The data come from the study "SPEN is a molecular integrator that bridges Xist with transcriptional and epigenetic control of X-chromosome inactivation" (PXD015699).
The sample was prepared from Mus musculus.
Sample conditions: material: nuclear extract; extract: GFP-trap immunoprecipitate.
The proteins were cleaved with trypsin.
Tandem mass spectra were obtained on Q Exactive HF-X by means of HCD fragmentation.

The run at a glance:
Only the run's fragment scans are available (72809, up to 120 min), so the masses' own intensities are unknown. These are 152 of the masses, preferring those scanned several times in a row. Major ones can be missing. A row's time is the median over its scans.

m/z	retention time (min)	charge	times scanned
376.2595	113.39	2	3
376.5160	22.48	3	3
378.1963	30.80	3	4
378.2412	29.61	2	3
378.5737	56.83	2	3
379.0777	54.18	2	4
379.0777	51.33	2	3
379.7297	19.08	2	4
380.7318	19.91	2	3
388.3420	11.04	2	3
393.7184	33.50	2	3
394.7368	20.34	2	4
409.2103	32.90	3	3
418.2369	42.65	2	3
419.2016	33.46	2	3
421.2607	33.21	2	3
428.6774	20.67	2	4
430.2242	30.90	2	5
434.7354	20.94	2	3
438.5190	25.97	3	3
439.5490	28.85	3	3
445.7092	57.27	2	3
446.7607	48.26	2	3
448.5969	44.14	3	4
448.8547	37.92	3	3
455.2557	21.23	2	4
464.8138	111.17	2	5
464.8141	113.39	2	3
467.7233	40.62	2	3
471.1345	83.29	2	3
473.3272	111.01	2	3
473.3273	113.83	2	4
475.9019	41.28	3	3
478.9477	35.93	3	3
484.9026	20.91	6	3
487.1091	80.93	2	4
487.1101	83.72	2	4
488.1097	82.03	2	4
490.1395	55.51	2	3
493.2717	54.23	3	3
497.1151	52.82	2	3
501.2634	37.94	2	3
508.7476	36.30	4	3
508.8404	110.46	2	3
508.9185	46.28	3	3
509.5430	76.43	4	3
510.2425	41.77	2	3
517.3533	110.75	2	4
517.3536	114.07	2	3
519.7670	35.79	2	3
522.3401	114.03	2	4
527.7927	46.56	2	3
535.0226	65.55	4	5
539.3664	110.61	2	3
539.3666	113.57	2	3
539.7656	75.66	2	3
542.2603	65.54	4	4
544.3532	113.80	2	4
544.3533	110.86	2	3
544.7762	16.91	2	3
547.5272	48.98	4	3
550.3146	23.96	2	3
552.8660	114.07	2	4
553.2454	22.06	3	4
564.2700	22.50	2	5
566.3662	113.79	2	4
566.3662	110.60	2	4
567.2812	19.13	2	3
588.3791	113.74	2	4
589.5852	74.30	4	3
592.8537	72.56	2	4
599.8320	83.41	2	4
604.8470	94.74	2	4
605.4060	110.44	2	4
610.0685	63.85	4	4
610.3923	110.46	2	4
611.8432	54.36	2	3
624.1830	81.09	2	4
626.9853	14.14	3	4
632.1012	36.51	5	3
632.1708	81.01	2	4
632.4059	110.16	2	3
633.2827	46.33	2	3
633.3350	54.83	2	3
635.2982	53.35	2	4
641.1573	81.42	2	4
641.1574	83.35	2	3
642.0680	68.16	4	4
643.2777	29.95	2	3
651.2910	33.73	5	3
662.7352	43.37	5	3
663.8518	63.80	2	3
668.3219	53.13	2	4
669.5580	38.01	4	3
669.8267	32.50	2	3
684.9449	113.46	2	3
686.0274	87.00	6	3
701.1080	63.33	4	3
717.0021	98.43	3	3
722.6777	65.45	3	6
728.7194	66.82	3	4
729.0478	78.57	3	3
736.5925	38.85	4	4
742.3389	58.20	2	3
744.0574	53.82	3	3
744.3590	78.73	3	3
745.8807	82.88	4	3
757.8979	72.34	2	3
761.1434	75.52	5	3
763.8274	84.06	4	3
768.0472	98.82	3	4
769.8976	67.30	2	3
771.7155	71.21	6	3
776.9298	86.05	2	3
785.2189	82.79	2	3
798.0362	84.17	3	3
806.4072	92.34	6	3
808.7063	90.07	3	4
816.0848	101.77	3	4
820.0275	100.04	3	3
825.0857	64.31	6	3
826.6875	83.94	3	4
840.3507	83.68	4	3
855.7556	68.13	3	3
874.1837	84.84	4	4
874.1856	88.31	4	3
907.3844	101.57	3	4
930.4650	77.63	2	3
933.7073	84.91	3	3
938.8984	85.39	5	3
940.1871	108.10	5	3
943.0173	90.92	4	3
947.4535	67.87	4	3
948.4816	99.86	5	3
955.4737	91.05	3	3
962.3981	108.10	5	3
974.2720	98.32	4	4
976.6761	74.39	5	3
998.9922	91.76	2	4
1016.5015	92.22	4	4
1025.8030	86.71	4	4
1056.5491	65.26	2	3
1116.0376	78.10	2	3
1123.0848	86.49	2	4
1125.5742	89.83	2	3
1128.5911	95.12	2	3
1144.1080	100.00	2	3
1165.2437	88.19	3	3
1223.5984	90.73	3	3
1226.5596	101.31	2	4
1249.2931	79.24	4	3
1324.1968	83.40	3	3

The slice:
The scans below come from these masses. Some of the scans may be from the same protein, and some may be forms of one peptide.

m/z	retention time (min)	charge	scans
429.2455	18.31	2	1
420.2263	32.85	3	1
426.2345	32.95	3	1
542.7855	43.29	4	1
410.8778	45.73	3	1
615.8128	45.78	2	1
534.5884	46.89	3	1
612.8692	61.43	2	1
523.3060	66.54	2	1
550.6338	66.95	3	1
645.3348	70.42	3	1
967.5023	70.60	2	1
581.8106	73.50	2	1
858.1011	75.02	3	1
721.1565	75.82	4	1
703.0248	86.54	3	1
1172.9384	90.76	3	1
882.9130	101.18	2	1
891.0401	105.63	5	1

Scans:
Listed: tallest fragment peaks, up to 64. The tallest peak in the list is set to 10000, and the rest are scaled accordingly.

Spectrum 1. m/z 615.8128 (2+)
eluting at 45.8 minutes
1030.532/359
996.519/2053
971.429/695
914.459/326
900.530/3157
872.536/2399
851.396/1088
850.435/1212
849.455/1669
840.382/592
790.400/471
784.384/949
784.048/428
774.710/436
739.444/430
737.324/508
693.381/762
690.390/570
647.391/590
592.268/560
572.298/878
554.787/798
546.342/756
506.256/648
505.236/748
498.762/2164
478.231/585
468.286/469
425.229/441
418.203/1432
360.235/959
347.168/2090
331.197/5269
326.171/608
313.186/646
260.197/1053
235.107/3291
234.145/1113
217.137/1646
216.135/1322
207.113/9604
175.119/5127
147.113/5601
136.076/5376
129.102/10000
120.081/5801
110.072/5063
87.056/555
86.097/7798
Ion assignments:
Imm-L/I: 86.097
Imm-F: 120.081
y1-18: 129.102
y1: 147.113
a2: 207.113
b2: 235.107
y2: 260.197
y7(2+): 425.229
internal FSDK: 478.231
y8(2+): 498.762
y9(2+): 572.298
y5: 647.391
b7: 840.382
y7: 849.455
b8: 971.429
y8: 996.519
Interpretation: SFFSDKQMIK, very strong
Protein: DNA replication licensing factor MCM4 (Mcm4, P49717)

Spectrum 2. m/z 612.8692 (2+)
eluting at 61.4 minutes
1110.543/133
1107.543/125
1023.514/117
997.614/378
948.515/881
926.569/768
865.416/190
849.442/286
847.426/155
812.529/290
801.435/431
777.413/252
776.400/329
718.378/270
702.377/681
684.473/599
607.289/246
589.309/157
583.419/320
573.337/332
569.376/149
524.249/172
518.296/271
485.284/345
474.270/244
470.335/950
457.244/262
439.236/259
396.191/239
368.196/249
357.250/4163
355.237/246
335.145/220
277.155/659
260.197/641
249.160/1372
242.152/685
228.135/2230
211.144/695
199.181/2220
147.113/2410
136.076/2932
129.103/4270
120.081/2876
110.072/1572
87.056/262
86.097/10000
Ion assignments:
Imm-L/I: 86.097
a2: 87.056
y1-18: 129.103
y1: 147.113
internal LP: 211.144
b3: 228.135
internal GLA: 242.152
y2: 260.197
y3: 357.250
b5-17: 396.191
internal NQTL: 457.244
y4: 470.335
b6-17: 524.249
y5: 583.419
y6: 684.473
y7: 812.529
y8: 926.569
b10-17: 948.515
y9: 997.614
Interpretation: GGLANQTLLPLK, very strong
Protein: Histone-lysine N-methyltransferase, H3 lysine-36 specific (Nsd1, O88491)
Looks chimeric with: LIQLMEEIM[Oxidation]AEKENK (3+, m/z 612.31): b3 355.237, y4 518.296, y6 718.378, y9 1107.543

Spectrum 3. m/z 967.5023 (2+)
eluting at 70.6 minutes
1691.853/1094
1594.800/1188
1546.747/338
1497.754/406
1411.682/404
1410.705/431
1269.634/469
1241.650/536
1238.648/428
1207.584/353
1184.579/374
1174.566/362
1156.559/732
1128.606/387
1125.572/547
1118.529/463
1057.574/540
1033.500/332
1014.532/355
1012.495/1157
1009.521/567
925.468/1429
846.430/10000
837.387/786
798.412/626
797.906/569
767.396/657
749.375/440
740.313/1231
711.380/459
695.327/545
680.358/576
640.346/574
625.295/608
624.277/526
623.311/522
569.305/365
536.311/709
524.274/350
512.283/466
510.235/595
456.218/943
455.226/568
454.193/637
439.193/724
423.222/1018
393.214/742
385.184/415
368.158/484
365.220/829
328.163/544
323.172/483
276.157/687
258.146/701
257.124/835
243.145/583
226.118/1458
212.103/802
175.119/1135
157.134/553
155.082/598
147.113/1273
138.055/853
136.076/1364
Ion assignments:
Imm-Y: 136.076
y1: 147.113
internal NP: 212.103
b2-17: 226.118
b2: 243.145
y2-18: 258.146
y2: 276.157
b3-17: 323.172
y3: 423.222
internal PPSGD: 454.193
b5: 524.274
y4: 536.311
y13(2+): 749.375
y14(2+): 797.906
y14(2+) iso1: 798.412
y15(2+): 846.430
y7: 925.468
b10: 1009.521
y8: 1012.495
y9: 1125.572
y10: 1238.648
a12: 1241.650
b12: 1269.634
y12: 1410.705
y13: 1497.754
y14: 1594.800
y15: 1691.853
Interpretation: KNPPSGDLLSPYELFEK, very strong
Protein: BEN domain-containing protein 3 (Bend3, Q6PAL0)

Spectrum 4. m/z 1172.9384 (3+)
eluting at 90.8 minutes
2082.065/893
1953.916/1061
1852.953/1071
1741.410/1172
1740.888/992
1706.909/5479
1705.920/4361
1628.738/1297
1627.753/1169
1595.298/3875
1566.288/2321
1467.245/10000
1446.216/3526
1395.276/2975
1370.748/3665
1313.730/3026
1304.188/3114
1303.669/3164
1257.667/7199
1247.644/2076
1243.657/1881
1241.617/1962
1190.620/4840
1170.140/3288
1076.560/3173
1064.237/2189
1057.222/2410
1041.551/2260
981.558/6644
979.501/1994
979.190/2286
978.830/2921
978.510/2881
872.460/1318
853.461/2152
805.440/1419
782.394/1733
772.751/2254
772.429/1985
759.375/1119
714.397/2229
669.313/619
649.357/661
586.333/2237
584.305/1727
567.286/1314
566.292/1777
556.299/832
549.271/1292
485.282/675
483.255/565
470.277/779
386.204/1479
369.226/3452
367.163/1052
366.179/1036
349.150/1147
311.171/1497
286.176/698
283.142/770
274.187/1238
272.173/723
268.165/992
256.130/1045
Ion assignments:
internal GPT: 256.130
internal PAV: 268.165
y2: 272.173
internal QGP: 283.142
b3-18: 311.171
y3: 369.226
b4: 386.204
y4: 470.277
b5: 483.255
b6-18: 566.292
b6-17: 567.286
b6: 584.305
y6: 714.397
b8: 782.394
y15(2+): 853.461
y9: 981.558
y19(2+): 1076.560
y11: 1257.667
y23(2+): 1303.669
y12: 1370.748
y26(2+): 1467.245
y28(2+): 1566.288
y15: 1705.920
y15 iso1: 1706.909
y16: 1852.953
Interpretation: LSQGPTPTENLNLANNFPTHIFEPAVMLTPPR, strong
Protein: Spindle and centriole-associated protein 1 (Spice1, Q8C804)

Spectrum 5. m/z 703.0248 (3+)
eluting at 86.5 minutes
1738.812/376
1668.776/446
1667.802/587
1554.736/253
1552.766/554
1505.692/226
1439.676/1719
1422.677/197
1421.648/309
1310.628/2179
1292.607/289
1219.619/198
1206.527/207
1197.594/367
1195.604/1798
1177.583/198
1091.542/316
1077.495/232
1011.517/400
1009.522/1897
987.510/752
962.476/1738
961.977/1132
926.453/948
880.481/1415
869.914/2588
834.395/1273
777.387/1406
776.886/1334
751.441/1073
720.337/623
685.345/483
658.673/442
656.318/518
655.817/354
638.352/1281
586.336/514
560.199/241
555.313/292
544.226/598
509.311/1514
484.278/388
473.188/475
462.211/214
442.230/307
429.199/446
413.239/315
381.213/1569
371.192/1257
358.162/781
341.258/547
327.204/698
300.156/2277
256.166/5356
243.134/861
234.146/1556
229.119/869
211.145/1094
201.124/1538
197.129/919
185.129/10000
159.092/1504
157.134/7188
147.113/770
Ion assignments:
y1: 147.113
a2: 157.134
Imm-W: 159.092
b2: 185.129
internal DL-28: 201.124
internal DL: 229.119
y2: 234.146
internal LE: 243.134
b3: 256.166
internal LAD: 300.156
internal AALA: 327.204
internal DLE: 358.162
internal ALAD: 371.192
y3: 381.213
internal LADL: 413.239
internal ADLE: 429.199
internal DLED: 473.188
y4: 509.311
b6: 555.313
internal EDWE: 560.199
y5: 638.352
y10(2+): 655.817
y10(2+) iso1: 656.318
y11(2+): 720.337
y6: 751.441
y12(2+): 776.886
y12(2+) iso1: 777.387
y13(2+): 834.395
y14(2+): 869.914
y7: 880.481
y15(2+): 926.453
y16(2+): 961.977
y16(2+) iso1: 962.476
y8: 1009.522
y9-18: 1177.583
y9: 1195.604
y10-18: 1292.607
y10: 1310.628
y11-18: 1421.648
y11: 1439.676
y12: 1552.766
y13: 1667.802
y14: 1738.812
Interpretation: LAALADLEDWEELEKFSK, very strong
Protein: Vacuolar protein sorting-associated protein 16 homolog (Vps16, Q920Q4)

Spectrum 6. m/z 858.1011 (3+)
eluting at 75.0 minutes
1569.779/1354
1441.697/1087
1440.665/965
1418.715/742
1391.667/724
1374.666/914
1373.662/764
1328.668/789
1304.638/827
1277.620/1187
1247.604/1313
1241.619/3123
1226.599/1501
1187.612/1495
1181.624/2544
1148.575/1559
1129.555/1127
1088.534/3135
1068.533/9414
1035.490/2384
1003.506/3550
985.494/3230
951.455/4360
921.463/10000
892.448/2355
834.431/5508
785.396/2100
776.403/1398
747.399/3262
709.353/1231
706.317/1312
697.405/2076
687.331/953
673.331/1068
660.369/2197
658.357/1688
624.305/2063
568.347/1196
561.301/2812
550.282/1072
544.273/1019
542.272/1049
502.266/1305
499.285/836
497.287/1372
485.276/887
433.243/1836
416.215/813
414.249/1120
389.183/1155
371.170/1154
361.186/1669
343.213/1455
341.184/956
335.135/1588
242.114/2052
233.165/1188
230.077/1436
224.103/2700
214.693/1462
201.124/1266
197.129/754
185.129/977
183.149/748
Ion assignments:
b2: 185.129
y2-17: 201.124
internal PGS-18: 224.103
internal PGS: 242.114
internal PGSF: 389.183
y4-17: 416.215
y4: 433.243
b5: 499.285
internal PGSFL: 502.266
y5-17: 544.273
y5: 561.301
y6: 660.369
y7: 747.399
y15-18(2+): 776.403
y15(2+): 785.396
y8: 834.431
y9: 921.463
b11-18: 985.494
b11: 1003.506
y10: 1068.533
y11: 1181.624
b14-18: 1226.599
y12: 1328.668
b15-18: 1373.662
b15-17: 1374.666
b15: 1391.667
y15: 1569.779
Interpretation: IANSLTGSSTAPGSFLFSSSVQNTAK, strong
Protein: Histone-lysine N-methyltransferase, H3 lysine-36 specific (Nsd1, O88491)

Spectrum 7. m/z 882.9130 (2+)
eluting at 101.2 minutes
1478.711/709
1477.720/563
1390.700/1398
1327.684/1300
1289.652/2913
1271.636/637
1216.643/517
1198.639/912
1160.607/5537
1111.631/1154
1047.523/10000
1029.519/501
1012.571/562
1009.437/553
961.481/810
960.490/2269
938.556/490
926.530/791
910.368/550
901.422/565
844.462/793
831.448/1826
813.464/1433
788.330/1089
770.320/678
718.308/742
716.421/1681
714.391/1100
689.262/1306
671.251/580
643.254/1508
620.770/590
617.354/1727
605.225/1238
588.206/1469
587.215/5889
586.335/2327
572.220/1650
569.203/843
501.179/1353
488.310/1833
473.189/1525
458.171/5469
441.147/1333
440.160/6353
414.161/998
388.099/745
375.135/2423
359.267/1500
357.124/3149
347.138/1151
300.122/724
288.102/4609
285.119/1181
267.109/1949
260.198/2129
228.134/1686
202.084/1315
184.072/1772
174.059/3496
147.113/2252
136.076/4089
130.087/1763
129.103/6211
Ion assignments:
y1-18: 129.103
y1-17: 130.087
y1: 147.113
b1: 174.059
internal NS-18: 184.072
internal NS: 202.084
y2: 260.198
b2: 288.102
a3: 347.138
b3-18: 357.124
y3: 359.267
b3: 375.135
b4-18: 458.171
internal EDVE: 473.189
y4: 488.310
b5-18: 587.215
b5: 605.225
y5: 617.354
y6: 716.421
b6: 718.308
y7: 831.448
y8: 960.490
y9-18: 1029.519
y9: 1047.523
y10: 1160.607
y11-18: 1271.636
y11: 1289.652
y12: 1390.700
y13: 1477.720
y13 iso1: 1478.711
Interpretation: [Acetyl]-MNSTEISEDVEEVLK, very strong
Protein: BEN domain-containing protein 3 (Bend3, Q6PAL0)

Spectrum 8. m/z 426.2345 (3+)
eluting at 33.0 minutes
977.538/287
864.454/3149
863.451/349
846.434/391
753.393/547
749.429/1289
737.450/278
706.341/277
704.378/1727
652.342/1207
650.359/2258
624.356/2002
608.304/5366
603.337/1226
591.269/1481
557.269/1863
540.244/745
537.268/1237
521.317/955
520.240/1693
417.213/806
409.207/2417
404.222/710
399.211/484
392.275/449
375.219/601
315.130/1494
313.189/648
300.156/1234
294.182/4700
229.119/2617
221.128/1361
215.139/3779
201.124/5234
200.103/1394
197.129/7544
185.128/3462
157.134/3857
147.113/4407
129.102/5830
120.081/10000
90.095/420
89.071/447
Ion assignments:
y1: 185.128
a2: 201.124
b2: 229.119
b3: 300.156
y6(2+): 375.219
y3: 392.275
y4: 521.317
y5: 650.359
y6: 749.429
y7: 864.454
y8: 977.538
Interpretation: VEAIDVEEAK[Label:13C(6)15N(2)]R[Label:13C(6)15N(4)], very strong
Protein: DNA replication licensing factor MCM4 (Mcm4, P49717)

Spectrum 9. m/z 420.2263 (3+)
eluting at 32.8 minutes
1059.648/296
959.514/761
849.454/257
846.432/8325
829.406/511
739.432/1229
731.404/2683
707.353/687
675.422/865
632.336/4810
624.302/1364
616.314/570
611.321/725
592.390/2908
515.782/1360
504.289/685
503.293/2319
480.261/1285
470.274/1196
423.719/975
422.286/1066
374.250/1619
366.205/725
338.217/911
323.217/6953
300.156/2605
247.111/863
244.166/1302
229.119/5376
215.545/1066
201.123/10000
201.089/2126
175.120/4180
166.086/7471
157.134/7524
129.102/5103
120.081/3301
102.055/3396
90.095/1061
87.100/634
Compared with scan 8, this peptide measures about 18.02 Da lighter. Shared peaks include scan 8's b2 and b3. Shifted by that mass, divided by the ion's charge: scan 8's y3 to 374.250, y4 to 503.293, y5 to 632.336, y6 to 731.404, y6(2+) to 366.205.
Ion assignments:
Imm-E: 102.055
y1: 175.120
internal EA: 201.089
a2: 201.123
b2: 229.119
b3: 300.156
y6(2+): 366.205
y3: 374.250
y7(2+): 423.719
y8(2+): 480.261
y4: 503.293
y9(2+): 515.782
y5: 632.336
y6: 731.404
y7-17: 829.406
y7: 846.432
y8: 959.514
Interpretation: VEAIDVEEAKR, very strong
Protein: DNA replication licensing factor MCM4 (Mcm4, P49717)

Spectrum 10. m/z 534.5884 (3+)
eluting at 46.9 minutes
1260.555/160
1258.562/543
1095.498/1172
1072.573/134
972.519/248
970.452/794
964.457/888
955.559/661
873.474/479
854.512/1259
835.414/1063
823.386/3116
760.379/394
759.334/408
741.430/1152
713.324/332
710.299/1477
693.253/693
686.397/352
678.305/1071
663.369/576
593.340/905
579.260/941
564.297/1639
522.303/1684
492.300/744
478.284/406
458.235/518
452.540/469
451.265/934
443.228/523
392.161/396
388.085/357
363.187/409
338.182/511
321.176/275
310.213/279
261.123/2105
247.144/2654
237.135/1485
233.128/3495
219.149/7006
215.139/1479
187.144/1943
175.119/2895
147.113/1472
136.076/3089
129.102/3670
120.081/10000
Ion assignments:
Imm-F: 120.081
y1-18: 129.102
Imm-Y: 136.076
y1: 147.113
a2: 219.149
internal PY-28: 233.128
b2: 247.144
internal PY: 261.123
internal PYM: 392.161
y12(3+): 452.540
y5: 564.297
y6: 663.369
y12(2+): 678.305
internal PYMEGD: 693.253
y7-18: 760.379
y8: 835.414
y9: 964.457
y10: 1095.498
y11: 1258.562
Interpretation: VFPYMEGDVSSKDK, very strong
Protein: Histone-lysine N-methyltransferase, H3 lysine-36 specific (Nsd1, O88491)

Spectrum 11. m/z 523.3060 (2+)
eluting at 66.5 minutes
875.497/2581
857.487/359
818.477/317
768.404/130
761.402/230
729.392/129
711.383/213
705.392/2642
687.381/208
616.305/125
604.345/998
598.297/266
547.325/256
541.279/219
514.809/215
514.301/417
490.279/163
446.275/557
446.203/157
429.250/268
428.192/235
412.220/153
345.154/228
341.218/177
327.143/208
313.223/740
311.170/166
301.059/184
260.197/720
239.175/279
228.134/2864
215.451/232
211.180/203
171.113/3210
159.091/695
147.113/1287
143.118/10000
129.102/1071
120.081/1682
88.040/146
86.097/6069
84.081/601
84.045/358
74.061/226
Ion assignments:
Imm-T: 74.061
Imm-K-17: 84.081
Imm-L/I: 86.097
y1-18: 129.102
a2: 143.118
y1: 147.113
Imm-W: 159.091
b2: 171.113
b3: 228.134
y2: 260.197
a4: 313.223
internal GTW-18: 327.143
b4: 341.218
internal GTW: 345.154
y3-17: 429.250
internal TGTW: 446.203
y3: 446.275
precursor-18(2+): 514.301
y4: 547.325
y5: 604.345
y6-18: 687.381
y6: 705.392
b8-18: 768.404
y7: 818.477
y8-18: 857.487
y8: 875.497
Interpretation: GLGLTGTWLK, very strong
Protein: Methylated-DNA--protein-cysteine methyltransferase (Mgmt, P26187)

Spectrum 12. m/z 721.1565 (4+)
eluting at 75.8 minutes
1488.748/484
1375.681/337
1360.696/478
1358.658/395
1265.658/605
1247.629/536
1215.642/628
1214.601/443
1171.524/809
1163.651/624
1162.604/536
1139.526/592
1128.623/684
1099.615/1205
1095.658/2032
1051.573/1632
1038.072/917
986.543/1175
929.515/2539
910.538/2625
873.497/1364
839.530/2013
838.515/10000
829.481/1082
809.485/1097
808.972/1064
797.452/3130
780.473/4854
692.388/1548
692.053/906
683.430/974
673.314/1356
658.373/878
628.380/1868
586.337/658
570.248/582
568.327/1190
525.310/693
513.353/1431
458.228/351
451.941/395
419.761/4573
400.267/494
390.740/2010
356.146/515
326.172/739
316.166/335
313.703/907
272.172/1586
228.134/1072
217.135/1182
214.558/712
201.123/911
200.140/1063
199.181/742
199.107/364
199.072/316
Ion assignments:
a2: 199.181
y6(2+): 313.703
internal DLP: 326.172
internal PEE: 356.146
y8(2+): 390.740
y8: 780.473
b7: 797.452
y15(2+): 808.972
y16(2+): 873.497
b8: 910.538
b16(2+): 929.515
y18(2+): 986.543
b18(2+): 1051.573
b20(2+): 1128.623
Interpretation: ILGRELDLPEELVSRHPFPGPGLAIR, strong
Protein: GMP synthase [glutamine-hydrolyzing] (Gmps, Q3THK7)

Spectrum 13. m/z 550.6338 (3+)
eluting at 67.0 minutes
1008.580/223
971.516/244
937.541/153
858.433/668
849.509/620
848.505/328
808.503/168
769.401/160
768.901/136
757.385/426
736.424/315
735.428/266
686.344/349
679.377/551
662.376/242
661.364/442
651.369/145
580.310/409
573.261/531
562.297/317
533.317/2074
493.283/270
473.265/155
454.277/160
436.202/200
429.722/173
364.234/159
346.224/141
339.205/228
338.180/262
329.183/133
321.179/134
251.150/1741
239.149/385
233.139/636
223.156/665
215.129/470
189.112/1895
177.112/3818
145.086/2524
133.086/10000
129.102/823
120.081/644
Ion assignments:
y1-18: 129.102
a2: 223.156
b2-18: 233.139
b2: 251.150
y3: 321.179
b3-18: 346.224
b3: 364.234
y8(2+): 429.722
y4: 436.202
b4: 493.283
b5-18: 562.297
y5: 573.261
b5: 580.310
b6-18: 661.364
b6: 679.377
y6: 686.344
y7: 757.385
y8: 858.433
y9: 971.516
Interpretation: HLLESVLTALHDSSK, very strong
Protein: BEN domain-containing protein 3 (Bend3, Q6PAL0)

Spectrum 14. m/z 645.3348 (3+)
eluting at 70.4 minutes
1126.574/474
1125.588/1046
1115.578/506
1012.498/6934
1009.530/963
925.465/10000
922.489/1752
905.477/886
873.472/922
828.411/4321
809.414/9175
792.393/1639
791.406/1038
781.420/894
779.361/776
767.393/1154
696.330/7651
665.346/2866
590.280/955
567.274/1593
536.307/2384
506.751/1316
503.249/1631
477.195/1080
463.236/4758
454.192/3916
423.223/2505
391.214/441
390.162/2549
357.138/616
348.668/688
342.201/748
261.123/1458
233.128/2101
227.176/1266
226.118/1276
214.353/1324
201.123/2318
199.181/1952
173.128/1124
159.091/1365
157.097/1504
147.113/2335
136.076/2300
The same neutral mass as scan 3, in a different charge state and at about the same time. Shared peaks include scan 3's b10, y1, y3, y4, y7, y8 and y9.
Ion assignments:
Imm-Y: 136.076
y1: 147.113
internal LS-28: 173.128
internal LL-28: 199.181
internal LS: 201.123
b2-17: 226.118
internal LL: 227.176
internal PY-28: 233.128
internal PY: 261.123
internal DLL: 342.201
b7(2+): 348.668
internal PSGD: 357.138
internal PYE: 390.162
y3: 423.223
internal PPSGD: 454.192
y7(2+): 463.236
internal SPYE: 477.195
internal PYEL: 503.249
y8(2+): 506.751
y4: 536.307
internal PPSGDL: 567.274
y5: 665.346
b7: 696.330
internal PYELFE: 779.361
a8: 781.420
b8-18: 791.406
b8-17: 792.393
b8: 809.414
y6: 828.411
b9-17: 905.477
y7: 925.465
b10: 1009.530
y8: 1012.498
y9: 1125.588
Interpretation: KNPPSGDLLSPYELFEK, very strong
Protein: BEN domain-containing protein 3 (Bend3, Q6PAL0)

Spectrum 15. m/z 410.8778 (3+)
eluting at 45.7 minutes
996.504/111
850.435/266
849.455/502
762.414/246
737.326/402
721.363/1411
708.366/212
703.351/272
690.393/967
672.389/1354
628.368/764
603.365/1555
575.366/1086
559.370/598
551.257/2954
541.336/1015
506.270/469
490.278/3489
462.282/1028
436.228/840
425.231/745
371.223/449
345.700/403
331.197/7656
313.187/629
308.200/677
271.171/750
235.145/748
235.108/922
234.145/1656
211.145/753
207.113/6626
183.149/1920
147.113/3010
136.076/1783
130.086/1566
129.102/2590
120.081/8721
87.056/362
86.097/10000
The same neutral mass as scan 1, in a different charge state and at about the same time. The peaks in common include scan 1's b2, y1, y7, y7(2+) and y8.
Ion assignments:
Imm-L/I: 86.097
Imm-F: 120.081
y1-18: 129.102
y1-17: 130.086
y1: 147.113
a2: 207.113
b2: 235.108
y7(2+): 425.231
y6: 762.414
y7: 849.455
y8: 996.504
Interpretation: SFFSDKQMIK, strong
Protein: DNA replication licensing factor MCM4 (Mcm4, P49717)

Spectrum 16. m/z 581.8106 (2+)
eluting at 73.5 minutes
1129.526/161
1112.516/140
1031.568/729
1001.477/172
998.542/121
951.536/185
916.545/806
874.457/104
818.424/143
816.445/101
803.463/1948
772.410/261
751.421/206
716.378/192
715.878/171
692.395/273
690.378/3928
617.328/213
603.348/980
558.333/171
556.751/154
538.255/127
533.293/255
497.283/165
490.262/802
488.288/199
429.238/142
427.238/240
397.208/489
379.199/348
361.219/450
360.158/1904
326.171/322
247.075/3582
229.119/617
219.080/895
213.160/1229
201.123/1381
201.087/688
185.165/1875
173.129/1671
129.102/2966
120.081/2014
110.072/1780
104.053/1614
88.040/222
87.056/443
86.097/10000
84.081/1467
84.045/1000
Ion assignments:
Imm-E-18: 84.045
Imm-L/I: 86.097
Imm-D: 88.040
Imm-M: 104.053
internal LS-28: 173.129
internal LS: 201.123
a2: 219.080
internal DL: 229.119
b2: 247.075
b3: 360.158
y3: 361.219
y4: 490.262
y5: 603.348
y6: 690.378
y7: 803.463
y8: 916.545
y9: 1031.568
Interpretation: MDLLSLEVSR, very strong
Protein: BEN domain-containing protein 3 (Bend3, Q6PAL0)

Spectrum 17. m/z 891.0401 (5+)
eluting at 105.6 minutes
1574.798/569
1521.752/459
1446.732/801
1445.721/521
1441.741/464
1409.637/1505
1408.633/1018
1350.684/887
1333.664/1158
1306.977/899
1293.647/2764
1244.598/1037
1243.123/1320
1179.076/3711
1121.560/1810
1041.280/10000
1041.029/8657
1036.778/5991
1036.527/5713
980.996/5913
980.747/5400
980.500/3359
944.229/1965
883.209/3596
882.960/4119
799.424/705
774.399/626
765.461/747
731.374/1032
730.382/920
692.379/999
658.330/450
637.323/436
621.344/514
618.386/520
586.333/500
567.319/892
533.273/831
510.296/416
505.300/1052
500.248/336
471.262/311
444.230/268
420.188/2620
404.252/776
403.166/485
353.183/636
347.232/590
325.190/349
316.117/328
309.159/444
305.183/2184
Ion assignments:
y3: 305.183
b3-17: 403.166
y4: 404.252
b3: 420.188
y5: 505.300
b4: 533.273
y6: 618.386
y20(2+): 1121.560
y21(2+): 1179.076
y22(2+): 1243.123
b21(2+): 1244.598
y23(2+): 1293.647
y35(3+): 1306.977
Interpretation: YQQLFEDIRGQSDTAITKDMFEEALRALADDDFLTVTGK, strong
Protein: DNA replication licensing factor MCM4 (Mcm4, P49717)
Looks chimeric with: IGWSLTTSGMLLGEEEFSYGYSLK (3+, m/z 890.10): y3 347.232, y4 510.296, y5 567.319, y6 730.382, y12 1408.633, b14 1446.732

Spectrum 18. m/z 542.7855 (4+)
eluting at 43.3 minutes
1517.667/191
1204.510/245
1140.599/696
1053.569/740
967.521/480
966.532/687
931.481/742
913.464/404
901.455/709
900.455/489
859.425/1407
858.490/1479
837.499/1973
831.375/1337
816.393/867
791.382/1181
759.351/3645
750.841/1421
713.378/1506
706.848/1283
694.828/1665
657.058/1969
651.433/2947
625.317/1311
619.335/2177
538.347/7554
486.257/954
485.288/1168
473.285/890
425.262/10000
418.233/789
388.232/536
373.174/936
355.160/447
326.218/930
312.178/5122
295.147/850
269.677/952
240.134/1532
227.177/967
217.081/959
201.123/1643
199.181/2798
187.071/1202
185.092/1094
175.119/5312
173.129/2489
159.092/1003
Ion assignments:
y1: 175.119
internal PS: 185.092
internal EG: 187.071
internal LL-28: 199.181
internal DT: 217.081
internal LL: 227.177
b2-18: 240.134
y4(2+): 269.677
y2-17: 295.147
y2: 312.178
y5(2+): 326.218
b3-18: 355.160
b3: 373.174
y3: 425.262
b4: 486.257
y4: 538.347
y11(2+): 619.335
y5: 651.433
b13(2+): 694.828
b14-17(2+): 750.841
b14(2+): 759.351
y7: 837.499
b8-18: 913.464
b8: 931.481
y8: 966.532
y9: 1053.569
y10: 1140.599
Interpretation: KEDLTKDTPSSEGELLIHR, very strong
Protein: Histone-lysine N-methyltransferase, H3 lysine-36 specific (Nsd1, O88491)

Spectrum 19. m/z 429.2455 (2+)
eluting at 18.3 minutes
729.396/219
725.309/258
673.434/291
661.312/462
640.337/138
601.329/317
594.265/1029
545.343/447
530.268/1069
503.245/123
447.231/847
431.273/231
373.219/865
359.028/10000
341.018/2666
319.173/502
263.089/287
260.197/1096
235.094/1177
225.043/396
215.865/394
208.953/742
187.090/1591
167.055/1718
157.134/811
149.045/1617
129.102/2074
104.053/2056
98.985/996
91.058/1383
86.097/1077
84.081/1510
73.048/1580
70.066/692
Ion assignments:
Imm-P: 70.066
Imm-K-17: 84.081
Imm-L/I: 86.097
y3: 373.219
y5: 601.329
y6: 729.396
Interpretation: KQLDPTR, weak
Protein: BEN domain-containing protein 3 (Bend3, Q6PAL0), if the peptide is right
Looks chimeric with: MMM[Oxidation]QSGR (2+, m/z 428.68): b2 263.089, y3 319.173, y4 447.231, y5 594.265, y6 725.309

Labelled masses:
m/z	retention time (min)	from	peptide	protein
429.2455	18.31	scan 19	KQLDPTR (uncertain)	Bend3, if the peptide is right
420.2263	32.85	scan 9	VEAIDVEEAKR	Mcm4
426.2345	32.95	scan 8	VEAIDVEEAK[Label:13C(6)15N(2)]R[Label:13C(6)15N(4)]	Mcm4
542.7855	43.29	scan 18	KEDLTKDTPSSEGELLIHR	Nsd1
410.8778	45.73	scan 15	SFFSDKQMIK	Mcm4
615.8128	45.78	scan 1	SFFSDKQMIK	Mcm4
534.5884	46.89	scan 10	VFPYMEGDVSSKDK	Nsd1
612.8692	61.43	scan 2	GGLANQTLLPLK	Nsd1
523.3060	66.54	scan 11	GLGLTGTWLK	Mgmt
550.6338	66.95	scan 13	HLLESVLTALHDSSK	Bend3
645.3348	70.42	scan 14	KNPPSGDLLSPYELFEK	Bend3
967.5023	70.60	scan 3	KNPPSGDLLSPYELFEK	Bend3
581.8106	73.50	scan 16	MDLLSLEVSR	Bend3
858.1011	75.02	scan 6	IANSLTGSSTAPGSFLFSSSVQNTAK	Nsd1
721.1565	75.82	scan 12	ILGRELDLPEELVSRHPFPGPGLAIR	Gmps
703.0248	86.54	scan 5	LAALADLEDWEELEKFSK	Vps16
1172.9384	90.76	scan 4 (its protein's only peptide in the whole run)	LSQGPTPTENLNLANNFPTHIFEPAVMLTPPR	Spice1 (rests on one peptide)
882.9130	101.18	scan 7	[Acetyl]-MNSTEISEDVEEVLK	Bend3
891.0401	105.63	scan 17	YQQLFEDIRGQSDTAITKDMFEEALRALADDDFLTVTGK	Mcm4

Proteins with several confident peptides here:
- Scans 1, 8, 9, 15 and 17: 3 peptides of DNA replication licensing factor MCM4 (Mcm4, P49717). These scans cover residues 343-352, 752-762 and 819-857 of its 862 residues.
- Scans 2, 6, 10 and 18: 4 peptides of Histone-lysine N-methyltransferase, H3 lysine-36 specific (Nsd1, O88491). These scans cover residues 451-476, 666-677, 1386-1404 and 1710-1723 of its 2588 residues.
- Scans 3, 7, 13, 14 and 16: 4 peptides of BEN domain-containing protein 3 (Bend3, Q6PAL0). These scans cover residues 1-15, 40-54, 140-156 and 214-223 of its 825 residues. Scan 19 may belong here too.